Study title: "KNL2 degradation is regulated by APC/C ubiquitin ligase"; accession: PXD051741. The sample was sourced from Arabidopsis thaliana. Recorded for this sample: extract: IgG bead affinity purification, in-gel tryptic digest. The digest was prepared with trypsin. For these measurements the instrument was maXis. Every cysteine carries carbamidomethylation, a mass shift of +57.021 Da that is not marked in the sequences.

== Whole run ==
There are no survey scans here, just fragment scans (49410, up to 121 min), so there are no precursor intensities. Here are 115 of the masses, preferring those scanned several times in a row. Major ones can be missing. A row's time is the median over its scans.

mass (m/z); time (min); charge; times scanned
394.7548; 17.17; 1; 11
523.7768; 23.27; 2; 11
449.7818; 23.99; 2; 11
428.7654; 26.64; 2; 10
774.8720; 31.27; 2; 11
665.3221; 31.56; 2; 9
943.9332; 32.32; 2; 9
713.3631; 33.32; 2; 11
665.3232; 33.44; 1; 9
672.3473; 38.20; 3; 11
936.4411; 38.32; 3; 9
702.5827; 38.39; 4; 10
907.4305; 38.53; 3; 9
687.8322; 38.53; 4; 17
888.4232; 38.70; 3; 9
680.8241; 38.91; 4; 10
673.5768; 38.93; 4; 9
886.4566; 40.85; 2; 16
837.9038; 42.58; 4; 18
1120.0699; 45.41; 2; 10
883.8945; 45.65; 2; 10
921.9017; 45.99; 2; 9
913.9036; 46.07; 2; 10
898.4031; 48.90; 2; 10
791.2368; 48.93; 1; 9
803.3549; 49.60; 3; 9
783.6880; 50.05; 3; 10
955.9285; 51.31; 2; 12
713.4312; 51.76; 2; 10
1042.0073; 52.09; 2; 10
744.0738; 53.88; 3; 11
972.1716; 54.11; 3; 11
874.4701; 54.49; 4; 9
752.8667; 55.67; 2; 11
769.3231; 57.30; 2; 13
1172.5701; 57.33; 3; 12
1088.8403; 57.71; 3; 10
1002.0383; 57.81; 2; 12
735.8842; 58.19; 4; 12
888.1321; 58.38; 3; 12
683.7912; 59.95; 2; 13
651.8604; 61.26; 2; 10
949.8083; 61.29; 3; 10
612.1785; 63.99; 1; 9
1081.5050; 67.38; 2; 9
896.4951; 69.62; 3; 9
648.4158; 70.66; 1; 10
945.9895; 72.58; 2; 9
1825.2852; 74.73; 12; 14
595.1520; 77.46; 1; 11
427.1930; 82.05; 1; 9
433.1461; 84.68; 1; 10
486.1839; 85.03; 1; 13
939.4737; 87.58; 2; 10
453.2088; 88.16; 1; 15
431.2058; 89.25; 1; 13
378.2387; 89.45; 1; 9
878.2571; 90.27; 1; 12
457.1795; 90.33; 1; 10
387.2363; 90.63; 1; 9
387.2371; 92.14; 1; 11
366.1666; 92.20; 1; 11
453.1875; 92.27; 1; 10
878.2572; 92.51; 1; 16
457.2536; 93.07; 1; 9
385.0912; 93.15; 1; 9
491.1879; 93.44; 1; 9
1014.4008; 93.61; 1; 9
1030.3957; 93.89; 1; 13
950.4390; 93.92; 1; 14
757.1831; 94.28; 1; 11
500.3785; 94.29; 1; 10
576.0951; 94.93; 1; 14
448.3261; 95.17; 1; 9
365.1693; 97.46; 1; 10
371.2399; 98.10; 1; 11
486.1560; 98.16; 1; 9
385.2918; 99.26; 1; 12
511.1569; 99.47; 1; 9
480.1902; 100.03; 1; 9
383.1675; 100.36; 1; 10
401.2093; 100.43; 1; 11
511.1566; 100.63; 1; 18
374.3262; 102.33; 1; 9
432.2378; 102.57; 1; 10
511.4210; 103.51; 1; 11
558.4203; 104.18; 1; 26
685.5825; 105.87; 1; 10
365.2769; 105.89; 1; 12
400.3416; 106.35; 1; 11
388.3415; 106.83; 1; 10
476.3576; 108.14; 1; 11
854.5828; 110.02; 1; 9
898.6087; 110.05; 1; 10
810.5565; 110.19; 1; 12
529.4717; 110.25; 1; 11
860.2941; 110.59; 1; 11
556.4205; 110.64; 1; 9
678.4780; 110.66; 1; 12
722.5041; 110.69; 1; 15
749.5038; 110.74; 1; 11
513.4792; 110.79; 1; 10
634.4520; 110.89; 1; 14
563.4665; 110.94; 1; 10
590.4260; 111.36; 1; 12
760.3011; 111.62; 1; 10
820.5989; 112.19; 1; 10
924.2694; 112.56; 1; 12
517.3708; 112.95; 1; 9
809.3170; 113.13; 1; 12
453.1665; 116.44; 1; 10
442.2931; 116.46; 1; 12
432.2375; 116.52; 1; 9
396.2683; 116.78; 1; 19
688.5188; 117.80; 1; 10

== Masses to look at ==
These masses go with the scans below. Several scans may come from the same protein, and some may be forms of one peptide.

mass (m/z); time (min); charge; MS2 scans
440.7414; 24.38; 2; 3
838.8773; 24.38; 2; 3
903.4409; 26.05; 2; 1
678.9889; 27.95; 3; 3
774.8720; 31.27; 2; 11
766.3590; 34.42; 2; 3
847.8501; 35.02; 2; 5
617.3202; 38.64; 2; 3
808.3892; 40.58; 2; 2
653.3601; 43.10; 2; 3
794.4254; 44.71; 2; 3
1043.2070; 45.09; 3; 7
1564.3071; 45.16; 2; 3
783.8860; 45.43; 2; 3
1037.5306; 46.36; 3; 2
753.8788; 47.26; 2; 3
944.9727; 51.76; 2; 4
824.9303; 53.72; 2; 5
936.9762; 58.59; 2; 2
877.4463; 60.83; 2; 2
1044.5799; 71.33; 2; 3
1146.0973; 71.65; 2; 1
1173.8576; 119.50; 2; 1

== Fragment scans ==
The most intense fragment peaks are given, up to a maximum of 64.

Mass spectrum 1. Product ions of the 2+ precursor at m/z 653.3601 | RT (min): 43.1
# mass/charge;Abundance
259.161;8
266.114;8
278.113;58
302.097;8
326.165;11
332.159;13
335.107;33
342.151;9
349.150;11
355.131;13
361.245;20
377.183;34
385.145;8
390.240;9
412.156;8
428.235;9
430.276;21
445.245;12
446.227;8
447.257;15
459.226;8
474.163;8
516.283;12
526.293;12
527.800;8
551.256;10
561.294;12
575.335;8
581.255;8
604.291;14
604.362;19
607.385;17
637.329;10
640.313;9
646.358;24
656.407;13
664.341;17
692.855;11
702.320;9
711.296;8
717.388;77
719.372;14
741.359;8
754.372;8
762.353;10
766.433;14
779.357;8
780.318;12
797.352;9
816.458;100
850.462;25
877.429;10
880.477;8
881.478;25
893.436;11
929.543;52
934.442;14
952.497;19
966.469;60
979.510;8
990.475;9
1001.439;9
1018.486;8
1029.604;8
Candidate sequences:
- YNVLVATDVVGR: 0.99
Fragment matches: 278.113 b2+, 377.183 b3+, 430.276 y4+, 646.358 y6+, 717.388 y7+, 816.458 y8+, 929.543 y9+

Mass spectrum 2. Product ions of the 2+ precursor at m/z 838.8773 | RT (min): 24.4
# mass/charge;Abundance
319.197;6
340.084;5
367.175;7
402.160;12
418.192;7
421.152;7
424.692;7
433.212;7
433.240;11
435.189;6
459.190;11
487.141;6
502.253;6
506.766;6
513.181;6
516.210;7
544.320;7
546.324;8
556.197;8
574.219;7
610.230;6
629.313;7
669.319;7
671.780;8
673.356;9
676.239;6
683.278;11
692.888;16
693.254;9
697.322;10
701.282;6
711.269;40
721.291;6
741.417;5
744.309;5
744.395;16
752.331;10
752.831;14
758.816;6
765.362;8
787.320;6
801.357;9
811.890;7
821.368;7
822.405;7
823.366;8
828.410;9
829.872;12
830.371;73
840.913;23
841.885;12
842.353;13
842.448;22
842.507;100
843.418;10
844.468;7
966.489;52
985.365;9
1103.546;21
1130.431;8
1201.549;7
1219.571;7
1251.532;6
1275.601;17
Candidate sequences:
- TANDGDHGSEFLNTAK: 0.99
Fragment matches: 319.197 y3+, 402.160 b4+, 433.240 y4+, 546.324 y5+, 556.197 b6-H2O+, 683.278 a7+, 693.254 b7-H2O+, 711.269 b7+, 752.831 y14++, 829.872 parent-H2O++, 830.371 parent-NH3++, 966.489 y9+, 1103.546 y10+, 1201.549 y11-NH3+, 1275.601 y12+

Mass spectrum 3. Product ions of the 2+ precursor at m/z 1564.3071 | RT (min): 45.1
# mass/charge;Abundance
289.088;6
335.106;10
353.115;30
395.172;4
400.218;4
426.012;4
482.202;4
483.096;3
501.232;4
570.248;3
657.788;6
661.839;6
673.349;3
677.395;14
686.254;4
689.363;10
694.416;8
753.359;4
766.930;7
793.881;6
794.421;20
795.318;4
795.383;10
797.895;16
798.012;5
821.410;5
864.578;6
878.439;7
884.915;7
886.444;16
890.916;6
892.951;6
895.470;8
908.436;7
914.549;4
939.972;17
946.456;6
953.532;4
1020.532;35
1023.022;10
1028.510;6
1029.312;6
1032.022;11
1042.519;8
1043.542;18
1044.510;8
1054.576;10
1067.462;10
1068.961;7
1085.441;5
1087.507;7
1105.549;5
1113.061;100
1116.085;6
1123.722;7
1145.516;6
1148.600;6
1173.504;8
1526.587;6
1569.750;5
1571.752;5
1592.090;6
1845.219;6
Candidate sequences:
- VTSASATGESLTSEQQNGLLVTTASPHSLLK: 0.60
Fragment matches: 677.395 y6-NH3+, 694.416 y6+, 766.930 y15-H2O++, 953.532 y9+, 1054.576 y10+, 1087.507 b12-H2O+, 1105.549 b12+

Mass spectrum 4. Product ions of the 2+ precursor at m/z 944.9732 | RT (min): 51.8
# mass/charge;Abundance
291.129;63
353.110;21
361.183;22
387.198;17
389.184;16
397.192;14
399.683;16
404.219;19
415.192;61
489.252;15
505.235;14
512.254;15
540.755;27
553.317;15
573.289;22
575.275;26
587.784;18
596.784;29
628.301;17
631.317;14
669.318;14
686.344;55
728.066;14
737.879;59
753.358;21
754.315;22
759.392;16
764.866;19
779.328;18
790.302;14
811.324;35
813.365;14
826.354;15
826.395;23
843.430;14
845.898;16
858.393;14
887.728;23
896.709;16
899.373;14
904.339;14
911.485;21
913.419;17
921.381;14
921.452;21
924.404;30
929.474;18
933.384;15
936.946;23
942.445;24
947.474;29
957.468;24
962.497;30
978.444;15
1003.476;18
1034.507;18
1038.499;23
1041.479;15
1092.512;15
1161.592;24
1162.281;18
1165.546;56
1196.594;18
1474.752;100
Candidate sequences:
- NAAGTPLVQILSM[Oxidation]SEGER: 0.90
Fragment matches: 361.183 y3+, 387.198 a5+, 415.192 b5+, 737.879 y13++, 811.324 y7+, 843.430 y16-H2O++, 924.404 y8+, 1165.546 y10+, 1474.752 y13+

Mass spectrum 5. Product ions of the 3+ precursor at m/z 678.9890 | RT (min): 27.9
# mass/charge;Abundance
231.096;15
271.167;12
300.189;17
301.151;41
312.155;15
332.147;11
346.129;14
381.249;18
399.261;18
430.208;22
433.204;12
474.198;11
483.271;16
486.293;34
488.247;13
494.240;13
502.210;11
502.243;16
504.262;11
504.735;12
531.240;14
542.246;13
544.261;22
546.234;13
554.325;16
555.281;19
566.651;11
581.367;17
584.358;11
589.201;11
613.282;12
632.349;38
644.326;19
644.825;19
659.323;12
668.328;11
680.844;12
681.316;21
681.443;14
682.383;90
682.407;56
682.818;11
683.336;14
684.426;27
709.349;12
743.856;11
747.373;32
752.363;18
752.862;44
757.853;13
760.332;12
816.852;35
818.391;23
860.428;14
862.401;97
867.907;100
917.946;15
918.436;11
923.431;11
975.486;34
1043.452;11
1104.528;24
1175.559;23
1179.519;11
Candidate sequences:
- SNVTETDIAEIN[Deamidated]DKGGSGAR: 0.99
Fragment matches: 231.096 int(TE), 301.151 b3+, 332.147 int(TET), 430.208 y5-NH3+, 488.247 y10++, 531.240 b5+, 632.349 y7+, 644.825 y13++, 743.856 y15-H2O++, 747.373 y8+, 752.862 y15++, 757.853 b14-NH3++, 862.401 y9+, 867.907 y17++, 975.486 y10+, 1043.452 b10-NH3+, 1104.528 y11+, 1175.559 y12+

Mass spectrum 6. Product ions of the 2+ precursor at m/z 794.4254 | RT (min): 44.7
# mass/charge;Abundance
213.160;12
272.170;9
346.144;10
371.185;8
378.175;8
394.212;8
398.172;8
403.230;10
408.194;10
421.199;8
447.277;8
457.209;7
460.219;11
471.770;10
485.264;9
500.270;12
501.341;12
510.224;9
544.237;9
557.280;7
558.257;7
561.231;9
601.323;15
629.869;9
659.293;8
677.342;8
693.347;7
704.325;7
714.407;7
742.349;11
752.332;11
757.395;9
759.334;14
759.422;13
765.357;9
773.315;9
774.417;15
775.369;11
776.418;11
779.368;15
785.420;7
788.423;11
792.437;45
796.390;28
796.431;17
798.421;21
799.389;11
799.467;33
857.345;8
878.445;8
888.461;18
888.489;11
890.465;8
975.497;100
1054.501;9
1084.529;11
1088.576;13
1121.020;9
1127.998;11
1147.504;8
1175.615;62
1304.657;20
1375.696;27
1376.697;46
Candidate sequences:
- VIAESLSEEEIAGLK: 0.99
Fragment matches: 213.160 b2+, 500.270 b5+, 501.341 y5+, 759.422 y7+, 785.420 parent-H2O++, 888.461 y8+, 975.497 y9+, 1088.576 y10+, 1175.615 y11+, 1304.657 y12+, 1375.696 y13+

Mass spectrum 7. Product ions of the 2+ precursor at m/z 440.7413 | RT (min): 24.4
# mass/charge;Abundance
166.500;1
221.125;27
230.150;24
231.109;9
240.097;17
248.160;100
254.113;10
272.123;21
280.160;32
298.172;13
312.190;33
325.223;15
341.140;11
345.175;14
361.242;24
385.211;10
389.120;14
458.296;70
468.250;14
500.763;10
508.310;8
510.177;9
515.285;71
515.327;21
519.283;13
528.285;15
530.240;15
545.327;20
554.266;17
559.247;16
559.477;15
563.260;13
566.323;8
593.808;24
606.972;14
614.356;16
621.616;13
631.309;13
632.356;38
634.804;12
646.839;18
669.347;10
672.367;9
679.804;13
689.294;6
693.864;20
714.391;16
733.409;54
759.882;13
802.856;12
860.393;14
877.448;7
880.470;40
Candidate sequences:
- FTSSPITK: 0.99
Fragment matches: 221.125 a2+, 230.150 y2-H2O+, 231.109 b2-H2O+, 248.160 y2+, 254.113 int(SSP-H2O), 272.123 int(SSP), 312.190 int(PIT), 361.242 y3+, 458.296 y4+, 545.327 y5+, 614.356 y6-H2O+, 632.356 y6+, 733.409 y7+, 880.470 parent+

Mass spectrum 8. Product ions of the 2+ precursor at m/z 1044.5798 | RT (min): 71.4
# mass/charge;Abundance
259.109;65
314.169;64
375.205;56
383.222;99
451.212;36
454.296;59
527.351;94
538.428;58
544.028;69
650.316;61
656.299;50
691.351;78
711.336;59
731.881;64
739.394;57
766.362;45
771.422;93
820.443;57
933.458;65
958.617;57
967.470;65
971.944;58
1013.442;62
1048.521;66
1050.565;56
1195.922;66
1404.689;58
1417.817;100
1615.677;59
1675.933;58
Candidate sequences:
- IEAVTSAVDSSAFAVLAVIPK: 0.60
Fragment matches: 314.169 b3+, 527.351 y5+, 771.422 b8+, 1675.933 y17+

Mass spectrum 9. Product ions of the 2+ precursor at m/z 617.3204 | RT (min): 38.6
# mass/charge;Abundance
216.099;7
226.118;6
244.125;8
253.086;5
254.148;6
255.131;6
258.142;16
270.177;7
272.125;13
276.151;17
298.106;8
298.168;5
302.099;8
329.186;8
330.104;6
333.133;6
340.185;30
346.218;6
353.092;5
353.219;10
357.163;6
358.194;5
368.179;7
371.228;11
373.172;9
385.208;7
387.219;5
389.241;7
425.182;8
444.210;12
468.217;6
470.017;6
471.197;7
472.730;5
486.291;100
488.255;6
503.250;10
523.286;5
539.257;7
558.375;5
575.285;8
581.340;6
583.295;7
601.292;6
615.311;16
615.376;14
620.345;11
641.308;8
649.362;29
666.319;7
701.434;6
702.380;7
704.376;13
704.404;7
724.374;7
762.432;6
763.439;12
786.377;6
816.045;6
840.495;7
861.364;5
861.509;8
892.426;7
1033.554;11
Candidate sequences:
- AEDGVLYPLEK: 0.99
Fragment matches: 258.142 y2-H2O+, 272.125 int(DGV), 276.151 y2+, 298.106 b3-H2O+, 302.099 int(EDG), 340.185 int(PLE), 371.228 y3-H2O+, 385.208 int(DGVL), 389.241 y3+, 486.291 y4+, 503.250 int(YPLE), 649.362 y5+, 762.432 y6+, 861.509 y7+, 1033.554 y9+

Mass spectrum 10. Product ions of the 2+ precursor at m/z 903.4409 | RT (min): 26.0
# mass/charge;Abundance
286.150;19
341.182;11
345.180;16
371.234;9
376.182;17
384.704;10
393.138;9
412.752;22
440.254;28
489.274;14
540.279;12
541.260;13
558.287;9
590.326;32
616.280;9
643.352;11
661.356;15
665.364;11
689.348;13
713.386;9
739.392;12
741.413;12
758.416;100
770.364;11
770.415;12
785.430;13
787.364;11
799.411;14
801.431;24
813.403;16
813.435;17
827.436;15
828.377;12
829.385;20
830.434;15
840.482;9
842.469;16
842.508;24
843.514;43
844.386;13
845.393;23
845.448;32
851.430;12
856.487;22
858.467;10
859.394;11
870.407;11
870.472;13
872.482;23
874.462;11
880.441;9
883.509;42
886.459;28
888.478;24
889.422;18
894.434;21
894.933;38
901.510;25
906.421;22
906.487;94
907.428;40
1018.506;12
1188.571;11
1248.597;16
Candidate sequences:
- EKSNVTETDIAEINDK: 0.99
Fragment matches: 345.180 b3+, 376.182 y3+, 489.274 y4+, 540.279 b5-H2O+, 541.260 b5-NH3+, 558.287 b5+, 616.280 y11-NH3++, 689.348 y6+, 770.364 b7-H2O+, 889.422 b8+, 894.434 parent-H2O++, 894.933 parent-NH3++, 1018.506 y9+, 1188.571 b11+, 1248.597 y11+

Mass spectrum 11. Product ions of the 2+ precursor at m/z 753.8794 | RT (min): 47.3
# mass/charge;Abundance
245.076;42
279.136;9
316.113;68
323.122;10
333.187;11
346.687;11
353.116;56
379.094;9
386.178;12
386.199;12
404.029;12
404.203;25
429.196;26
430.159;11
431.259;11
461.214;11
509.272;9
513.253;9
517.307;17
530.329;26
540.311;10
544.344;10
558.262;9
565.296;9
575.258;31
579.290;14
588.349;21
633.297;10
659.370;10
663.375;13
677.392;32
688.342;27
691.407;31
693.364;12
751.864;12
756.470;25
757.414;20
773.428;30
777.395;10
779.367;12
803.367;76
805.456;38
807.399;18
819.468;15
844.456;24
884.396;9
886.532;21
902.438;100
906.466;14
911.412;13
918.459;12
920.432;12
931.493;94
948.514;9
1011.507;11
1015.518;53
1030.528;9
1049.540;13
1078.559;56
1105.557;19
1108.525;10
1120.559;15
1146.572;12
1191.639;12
Candidate sequences:
- DEALFSANAAALASR: 0.99
Fragment matches: 245.076 b2+, 316.113 b3+, 333.187 y3+, 429.196 b4+, 517.307 y5+, 588.349 y6+, 773.428 y8+, 844.456 y9+, 931.493 y10+, 1078.559 y11+, 1191.639 y12+

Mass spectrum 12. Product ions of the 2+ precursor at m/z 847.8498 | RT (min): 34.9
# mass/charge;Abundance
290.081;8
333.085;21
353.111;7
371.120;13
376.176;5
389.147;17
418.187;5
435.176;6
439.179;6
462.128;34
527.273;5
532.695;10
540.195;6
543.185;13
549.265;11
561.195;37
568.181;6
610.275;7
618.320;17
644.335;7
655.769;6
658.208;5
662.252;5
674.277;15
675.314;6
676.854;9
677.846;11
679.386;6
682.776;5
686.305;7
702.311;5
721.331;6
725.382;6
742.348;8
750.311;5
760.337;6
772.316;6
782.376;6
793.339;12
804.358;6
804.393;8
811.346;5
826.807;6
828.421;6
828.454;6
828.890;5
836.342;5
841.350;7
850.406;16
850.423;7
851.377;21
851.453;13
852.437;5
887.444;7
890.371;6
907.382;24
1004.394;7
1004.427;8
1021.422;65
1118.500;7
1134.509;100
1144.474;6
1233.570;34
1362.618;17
Candidate sequences:
- DGCEVINNEDSEWK: 0.99
Fragment matches: 290.081 int(CE), 333.085 b3+, 389.147 int(CEV), 462.128 b4+, 543.185 b5-H2O+, 549.265 y4+, 561.195 b5+, 674.277 b6+, 793.339 y6+, 907.382 y7+, 1004.394 y8-NH3+, 1021.422 y8+, 1134.509 y9+, 1233.570 y10+, 1362.618 y11+

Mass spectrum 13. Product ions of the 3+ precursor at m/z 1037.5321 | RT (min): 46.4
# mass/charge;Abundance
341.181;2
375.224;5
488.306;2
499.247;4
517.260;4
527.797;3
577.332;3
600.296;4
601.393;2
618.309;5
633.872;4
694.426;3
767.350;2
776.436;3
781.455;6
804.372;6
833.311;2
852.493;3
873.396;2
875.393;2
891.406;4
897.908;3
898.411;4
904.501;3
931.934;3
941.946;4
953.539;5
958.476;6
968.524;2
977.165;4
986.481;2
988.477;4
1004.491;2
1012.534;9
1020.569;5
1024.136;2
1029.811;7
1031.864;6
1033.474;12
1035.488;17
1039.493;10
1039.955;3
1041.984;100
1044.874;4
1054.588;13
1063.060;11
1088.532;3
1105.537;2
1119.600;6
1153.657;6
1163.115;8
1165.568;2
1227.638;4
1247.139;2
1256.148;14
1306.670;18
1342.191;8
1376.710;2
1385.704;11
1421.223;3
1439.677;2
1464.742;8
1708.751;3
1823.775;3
Candidate sequences:
- VTSASATGESLTSEQQN[Ammonia-loss]GLLVTTASPHSLLK: 0.15
- VTSASATGESLTSEQ[Ammonia-loss]QNGLLVTTASPHSLLK: 0.10
- VTSASATGESLTSEQQ[Ammonia-loss]NGLLVTTASPHSLLK: 0.10
Fragment matches (best match): 341.181 b4-H2O+, 499.247 b6-H2O+, 517.260 b6+, 527.797 y10++, 577.332 y11++, 600.296 b7-H2O+, 618.309 b7+, 633.872 y12++, 694.426 y6+, 781.455 y7+, 804.372 b9+, 852.493 y8+, 873.396 b10-H2O+, 891.406 b10+, 953.539 y9+, 986.481 b11-H2O+, 1004.491 b11+, 1031.864 parent-NH3+++, 1054.588 y10+, 1105.537 b12+, 1153.657 y11+, 1247.139 y24++, 1376.710 y27++

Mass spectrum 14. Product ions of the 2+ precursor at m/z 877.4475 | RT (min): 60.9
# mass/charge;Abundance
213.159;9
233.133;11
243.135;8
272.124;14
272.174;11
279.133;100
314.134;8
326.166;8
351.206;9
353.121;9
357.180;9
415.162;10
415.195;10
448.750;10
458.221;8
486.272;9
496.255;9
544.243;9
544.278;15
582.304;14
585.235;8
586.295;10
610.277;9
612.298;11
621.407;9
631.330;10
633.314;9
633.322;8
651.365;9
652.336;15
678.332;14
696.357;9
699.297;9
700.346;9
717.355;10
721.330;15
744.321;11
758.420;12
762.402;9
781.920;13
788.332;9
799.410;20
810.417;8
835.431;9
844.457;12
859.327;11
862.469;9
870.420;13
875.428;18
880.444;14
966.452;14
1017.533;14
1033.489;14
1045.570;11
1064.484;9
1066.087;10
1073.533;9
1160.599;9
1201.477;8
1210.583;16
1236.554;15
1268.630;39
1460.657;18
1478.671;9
Candidate sequences:
- VIWSPDGSLFGVAYSR: 0.90
Fragment matches: 213.159 b2+, 486.272 b4+, 496.255 y4+, 586.295 y11++, 652.336 y6+, 678.332 y13++, 799.410 y7+, 1268.630 y12+

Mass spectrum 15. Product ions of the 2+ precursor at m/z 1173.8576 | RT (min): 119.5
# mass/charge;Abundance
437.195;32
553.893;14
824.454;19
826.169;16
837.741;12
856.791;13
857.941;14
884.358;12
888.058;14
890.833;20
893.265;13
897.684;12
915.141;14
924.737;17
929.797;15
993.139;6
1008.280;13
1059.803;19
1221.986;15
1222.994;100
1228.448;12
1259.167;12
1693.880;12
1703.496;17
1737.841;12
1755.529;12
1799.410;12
Candidate sequences: unidentified

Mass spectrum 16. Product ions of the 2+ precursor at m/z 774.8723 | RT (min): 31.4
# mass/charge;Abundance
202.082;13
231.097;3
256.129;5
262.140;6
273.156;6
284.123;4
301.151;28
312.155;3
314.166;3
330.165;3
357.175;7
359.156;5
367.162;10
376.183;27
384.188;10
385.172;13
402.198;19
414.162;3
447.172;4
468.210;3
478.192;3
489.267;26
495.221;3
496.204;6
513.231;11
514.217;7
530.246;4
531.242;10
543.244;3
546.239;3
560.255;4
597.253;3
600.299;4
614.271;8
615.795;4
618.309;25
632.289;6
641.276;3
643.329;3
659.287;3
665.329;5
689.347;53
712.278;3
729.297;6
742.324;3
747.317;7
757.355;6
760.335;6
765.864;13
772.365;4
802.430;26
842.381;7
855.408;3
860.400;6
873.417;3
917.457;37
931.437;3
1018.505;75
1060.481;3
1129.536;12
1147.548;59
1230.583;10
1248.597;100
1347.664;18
Relative to scan 10, this peptide measures about 257.14 Da lighter. Shared peaks include scan 10's y3+, y4+, y6+, y9+ and y11+. Shifted by that mass: that scan's b5+ to 301.151 (b3+ here), b8+ to 632.289 (b6+ here), b11+ to 931.437 (b9+ here).
Candidate sequences:
- SNVTETDIAEINDK: 0.99
Fragment matches: 202.082 b2+, 231.097 int(TE), 262.140 y2+, 273.156 a3+, 284.123 b3-NH3+, 301.151 b3+, 312.155 int(VTE-H2O), 330.165 int(VTE), 357.175 int(EIN), 359.156 y3-NH3+, 376.183 y3+, 384.188 b4-H2O+, 385.172 b4-NH3+, 402.198 b4+, 447.172 int(TETD), 489.267 y4+, 513.231 b5-H2O+, 514.217 b5-NH3+, 531.242 b5+, 600.299 y5-H2O+, 615.795 y11-H2O++, 618.309 y5+, 632.289 b6+, 665.329 y12-H2O++, 689.347 y6+, 747.317 b7+, 765.864 parent-H2O++, 802.430 y7+, 860.400 b8+, 917.457 y8+, 931.437 b9+, 1018.505 y9+, 1060.481 b10+, 1129.536 y10-H2O+, 1147.548 y10+, 1230.583 y11-H2O+, 1248.597 y11+, 1347.664 y12+

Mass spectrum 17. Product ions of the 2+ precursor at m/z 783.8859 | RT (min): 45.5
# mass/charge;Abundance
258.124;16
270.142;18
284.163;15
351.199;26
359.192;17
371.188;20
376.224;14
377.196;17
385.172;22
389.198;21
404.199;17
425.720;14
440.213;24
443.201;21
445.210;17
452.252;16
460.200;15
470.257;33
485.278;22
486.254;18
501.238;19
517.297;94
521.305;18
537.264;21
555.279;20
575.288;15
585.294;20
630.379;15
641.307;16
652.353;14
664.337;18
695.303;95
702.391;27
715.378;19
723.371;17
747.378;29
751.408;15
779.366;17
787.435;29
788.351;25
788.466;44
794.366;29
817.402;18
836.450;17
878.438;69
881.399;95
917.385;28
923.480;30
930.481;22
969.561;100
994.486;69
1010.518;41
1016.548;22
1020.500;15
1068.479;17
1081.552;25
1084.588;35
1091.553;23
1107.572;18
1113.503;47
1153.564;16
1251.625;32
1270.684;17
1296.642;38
Candidate sequences:
- SDLGSILSVGM[Oxidation]NETK: 0.99
Fragment matches: 359.192 y3-H2O+, 377.196 y3+, 460.200 b5+, 555.279 b6-H2O+, 695.303 y6+, 794.366 y7+, 817.402 y8-CH4SO+, 881.399 y8+, 930.481 y9-CH4SO+, 994.486 y9+, 1107.572 y10+, 1251.625 y12+

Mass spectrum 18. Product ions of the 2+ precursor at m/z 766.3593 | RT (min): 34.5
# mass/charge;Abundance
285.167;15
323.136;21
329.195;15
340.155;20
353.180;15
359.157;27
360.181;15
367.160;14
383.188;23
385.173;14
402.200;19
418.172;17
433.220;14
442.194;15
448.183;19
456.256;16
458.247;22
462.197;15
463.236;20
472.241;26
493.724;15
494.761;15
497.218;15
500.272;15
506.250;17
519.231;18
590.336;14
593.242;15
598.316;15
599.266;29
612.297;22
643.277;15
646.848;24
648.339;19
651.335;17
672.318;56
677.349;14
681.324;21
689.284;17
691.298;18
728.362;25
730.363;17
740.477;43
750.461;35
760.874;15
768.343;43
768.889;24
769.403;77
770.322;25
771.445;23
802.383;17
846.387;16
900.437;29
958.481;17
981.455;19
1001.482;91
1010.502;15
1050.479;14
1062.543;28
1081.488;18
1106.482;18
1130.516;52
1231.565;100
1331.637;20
Against scan 16, the neutral mass is about 17.03 Da lighter. The peaks in common include scan 16's b4+. Shifted by that mass: that scan's y3+ to 359.157, y4+ to 472.241, y6+ to 672.318, y8+ to 900.437, y9+ to 1001.482.
Candidate sequences:
- SNVTETDIAEIN[Ammonia-loss]DK: 0.70
Fragment matches: 359.157 y3+, 385.173 b4-NH3+, 402.200 b4+, 472.241 y4+, 672.318 y6+, 900.437 y8+, 1001.482 y9+, 1130.516 y10+, 1231.565 y11+

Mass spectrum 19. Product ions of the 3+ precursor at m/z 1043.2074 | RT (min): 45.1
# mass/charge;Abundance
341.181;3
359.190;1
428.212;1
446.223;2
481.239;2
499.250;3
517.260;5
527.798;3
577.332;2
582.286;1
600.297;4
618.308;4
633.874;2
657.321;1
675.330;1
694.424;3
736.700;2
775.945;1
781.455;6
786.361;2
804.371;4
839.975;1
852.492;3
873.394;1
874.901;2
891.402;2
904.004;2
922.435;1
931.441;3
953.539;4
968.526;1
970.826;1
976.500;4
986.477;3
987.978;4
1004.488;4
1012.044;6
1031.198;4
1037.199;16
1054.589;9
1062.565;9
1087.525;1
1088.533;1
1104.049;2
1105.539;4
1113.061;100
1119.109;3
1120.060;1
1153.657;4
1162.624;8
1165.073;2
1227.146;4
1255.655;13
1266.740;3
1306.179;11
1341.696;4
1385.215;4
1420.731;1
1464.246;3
Candidate sequences:
- VTSASATGESLTSEQQNGLLVTTASPHSLLK: 0.99
Fragment matches: 341.181 b4-H2O+, 359.190 b4+, 428.212 b5-H2O+, 446.223 b5+, 499.250 b6-H2O+, 517.260 b6+, 527.798 y10++, 577.332 y11++, 600.297 b7-H2O+, 618.308 b7+, 633.874 y12++, 657.321 b8-H2O+, 675.330 b8+, 694.424 y6+, 775.945 y15++, 781.455 y7+, 786.361 b9-H2O+, 804.371 b9+, 839.975 y16++, 852.492 y8+, 873.394 b10-H2O+, 891.402 b10+, 904.004 y17++, 953.539 y9+, 968.526 y18++, 976.500 y29+++, 986.477 b11-H2O+, 1004.488 b11+, 1012.044 y19++, 1037.199 parent-H2O+++, 1054.589 y10+, 1062.565 y20++, 1087.525 b12-H2O+, 1088.533 b12-H2O+ 13C, 1105.539 b12+, 1119.109 y21++, 1153.657 y11+, 1162.624 y22++, 1227.146 y23++, 1255.655 y24++, 1266.740 y12+, 1306.179 y25++, 1341.696 y26++, 1385.215 y27++, 1420.731 y28++, 1464.246 y29++

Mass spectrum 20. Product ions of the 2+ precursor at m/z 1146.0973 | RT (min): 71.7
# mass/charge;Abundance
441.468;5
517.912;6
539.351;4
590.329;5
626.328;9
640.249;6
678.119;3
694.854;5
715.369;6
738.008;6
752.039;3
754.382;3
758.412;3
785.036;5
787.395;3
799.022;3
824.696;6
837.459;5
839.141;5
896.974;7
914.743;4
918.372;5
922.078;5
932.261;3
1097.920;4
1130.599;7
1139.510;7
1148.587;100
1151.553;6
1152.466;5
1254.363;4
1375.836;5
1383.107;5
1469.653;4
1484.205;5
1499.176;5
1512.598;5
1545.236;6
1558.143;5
Candidate sequences: unassigned

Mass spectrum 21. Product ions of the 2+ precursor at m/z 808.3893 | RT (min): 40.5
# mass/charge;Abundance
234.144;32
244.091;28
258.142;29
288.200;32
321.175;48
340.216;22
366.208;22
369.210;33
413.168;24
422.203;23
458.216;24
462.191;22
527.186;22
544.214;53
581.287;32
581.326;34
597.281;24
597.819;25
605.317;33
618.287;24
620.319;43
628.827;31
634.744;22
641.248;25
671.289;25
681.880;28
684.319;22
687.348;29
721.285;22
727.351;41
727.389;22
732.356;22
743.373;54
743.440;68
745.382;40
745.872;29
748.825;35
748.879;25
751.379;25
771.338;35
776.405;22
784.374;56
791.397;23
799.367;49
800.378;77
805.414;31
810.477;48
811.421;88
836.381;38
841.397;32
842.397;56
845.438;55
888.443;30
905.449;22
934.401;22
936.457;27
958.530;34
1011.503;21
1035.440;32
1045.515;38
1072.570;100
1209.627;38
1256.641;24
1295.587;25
Candidate sequences:
- NEYHNLYTFISSK: 0.99
Fragment matches: 234.144 y2+, 244.091 b2+, 321.175 y3+, 527.186 b4-NH3+, 544.214 b4+, 581.326 y5+, 605.317 y10++, 751.379 y12++, 771.338 b6+, 845.438 y7+, 934.401 b7+, 958.530 y8+, 1035.440 b8+, 1072.570 y9+, 1209.627 y10+, 1295.587 b10+

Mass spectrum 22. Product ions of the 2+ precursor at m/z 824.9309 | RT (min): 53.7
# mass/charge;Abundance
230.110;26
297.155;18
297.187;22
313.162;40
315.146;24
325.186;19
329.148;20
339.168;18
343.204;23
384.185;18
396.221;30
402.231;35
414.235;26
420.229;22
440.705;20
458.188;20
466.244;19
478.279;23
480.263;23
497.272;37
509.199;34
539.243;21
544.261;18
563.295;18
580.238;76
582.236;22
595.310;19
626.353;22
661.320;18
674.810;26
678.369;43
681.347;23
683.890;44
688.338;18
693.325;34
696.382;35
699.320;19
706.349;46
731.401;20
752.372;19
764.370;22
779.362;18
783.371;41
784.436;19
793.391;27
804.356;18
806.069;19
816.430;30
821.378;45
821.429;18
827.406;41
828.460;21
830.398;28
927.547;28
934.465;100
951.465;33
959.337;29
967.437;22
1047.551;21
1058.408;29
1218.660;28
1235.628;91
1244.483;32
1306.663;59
Candidate sequences:
- ALSAATSLLQLADCSK: 0.99
Fragment matches: 325.186 b4-H2O+, 396.221 b5-H2O+, 414.235 b5+, 497.272 b6-H2O+, 509.199 y4+, 580.238 y5+, 693.325 y6+, 804.356 y7-NH3+, 821.378 y7+, 934.465 y8+, 1047.551 y9+, 1235.628 y11+, 1306.663 y12+

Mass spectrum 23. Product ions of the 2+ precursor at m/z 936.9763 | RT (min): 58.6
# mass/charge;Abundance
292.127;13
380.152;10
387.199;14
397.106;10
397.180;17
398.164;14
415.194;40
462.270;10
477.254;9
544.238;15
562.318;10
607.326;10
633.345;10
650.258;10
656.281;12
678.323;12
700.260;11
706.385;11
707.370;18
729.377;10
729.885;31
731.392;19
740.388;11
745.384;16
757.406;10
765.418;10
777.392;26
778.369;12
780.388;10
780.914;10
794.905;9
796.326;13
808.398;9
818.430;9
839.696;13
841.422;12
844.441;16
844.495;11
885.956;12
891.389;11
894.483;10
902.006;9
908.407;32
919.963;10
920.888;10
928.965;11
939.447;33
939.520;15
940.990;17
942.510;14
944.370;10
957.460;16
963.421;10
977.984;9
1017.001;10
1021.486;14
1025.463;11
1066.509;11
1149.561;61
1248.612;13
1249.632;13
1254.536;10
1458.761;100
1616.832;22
Against scan 4, the neutral mass is about 15.99 Da lighter. The peaks in common include scan 4's b5+. Shifted by that mass, divided by the ion's charge: that scan's y8+ to 908.407, y10+ to 1149.561, y13+ to 1458.761, y13++ to 729.885.
Candidate sequences:
- NAAGTPLVQILSMSEGER: 0.90
Fragment matches: 387.199 a5+, 397.180 b5-H2O+, 398.164 b5-NH3+, 415.194 b5+, 607.326 b7-H2O+, 706.385 b8-H2O+, 707.370 b8-NH3+, 729.885 y13++, 844.441 y16++, 891.389 y8-NH3+, 908.407 y8+, 1021.486 y9+, 1149.561 y10+, 1248.612 y11+, 1458.761 y13+, 1616.832 y15+

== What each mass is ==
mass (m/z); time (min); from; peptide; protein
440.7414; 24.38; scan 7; FTSSPITK; KNL2
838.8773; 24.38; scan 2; TANDGDHGSEFLNTAK; KNL2
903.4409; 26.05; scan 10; EKSNVTETDIAEINDK; KNL2
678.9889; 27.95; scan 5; SNVTETDIAEIN[Deamidated]DKGGSGAR; KNL2
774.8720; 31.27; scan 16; SNVTETDIAEINDK; KNL2
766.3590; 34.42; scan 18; SNVTETDIAEIN[Ammonia-loss]DK (uncertain); KNL2, if the peptide is right
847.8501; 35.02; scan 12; DGCEVINNEDSEWK; KNL2
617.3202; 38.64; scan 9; AEDGVLYPLEK; SSRP1
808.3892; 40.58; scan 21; NEYHNLYTFISSK; SSRP1
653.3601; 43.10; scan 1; YNVLVATDVVGR; RH21
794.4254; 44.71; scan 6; VIAESLSEEEIAGLK; CPK1 (or a close relative)
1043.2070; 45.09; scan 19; VTSASATGESLTSEQQNGLLVTTASPHSLLK; KNL2
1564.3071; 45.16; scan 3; VTSASATGESLTSEQQNGLLVTTASPHSLLK (uncertain); KNL2, if the peptide is right
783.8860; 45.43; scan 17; SDLGSILSVGM[Oxidation]NETK; NOT10
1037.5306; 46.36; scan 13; VTSASATGESLTSEQQN[Ammonia-loss]GLLVTTASPHSLLK (only a guess); KNL2, if the peptide is right
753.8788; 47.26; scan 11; DEALFSANAAALASR; MS1
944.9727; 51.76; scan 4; NAAGTPLVQILSM[Oxidation]SEGER; GYRA
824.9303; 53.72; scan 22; ALSAATSLLQLADCSK; NOT10
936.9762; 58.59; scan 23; NAAGTPLVQILSMSEGER; GYRA
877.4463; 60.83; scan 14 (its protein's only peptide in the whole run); VIWSPDGSLFGVAYSR; TPL (or a close relative) (rests on one peptide)
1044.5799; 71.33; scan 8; IEAVTSAVDSSAFAVLAVIPK (uncertain); WD repeat-containing protein 75 second beta-propeller domain-containing protein (A0A178VYC6), if the peptide is right
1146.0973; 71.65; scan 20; unassigned; -
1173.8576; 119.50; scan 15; unassigned; -

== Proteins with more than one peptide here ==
- Scans 2, 5, 7, 10, 12, 16 and 19: 7 peptides of Kinetochore-associated protein KNL-2 homolog (KNL2, F4KCE9). These scans cover residues 55-62, 160-181, 207-222, 229-242 and 302-332 of its 598 residues. Scans 3, 13 and 18 may belong here too.
- Scans 9 and 21: 2 peptides of FACT complex subunit SSRP1 (SSRP1, Q05153). These scans cover residues 357-367 and 422-434 of its 646 residues.
- Scans 17 and 22: 2 peptides of AT5g35440/MOK9_2 (NOT10, Q93ZI7). These scans cover residues 534-548 and 615-630 of its 786 residues.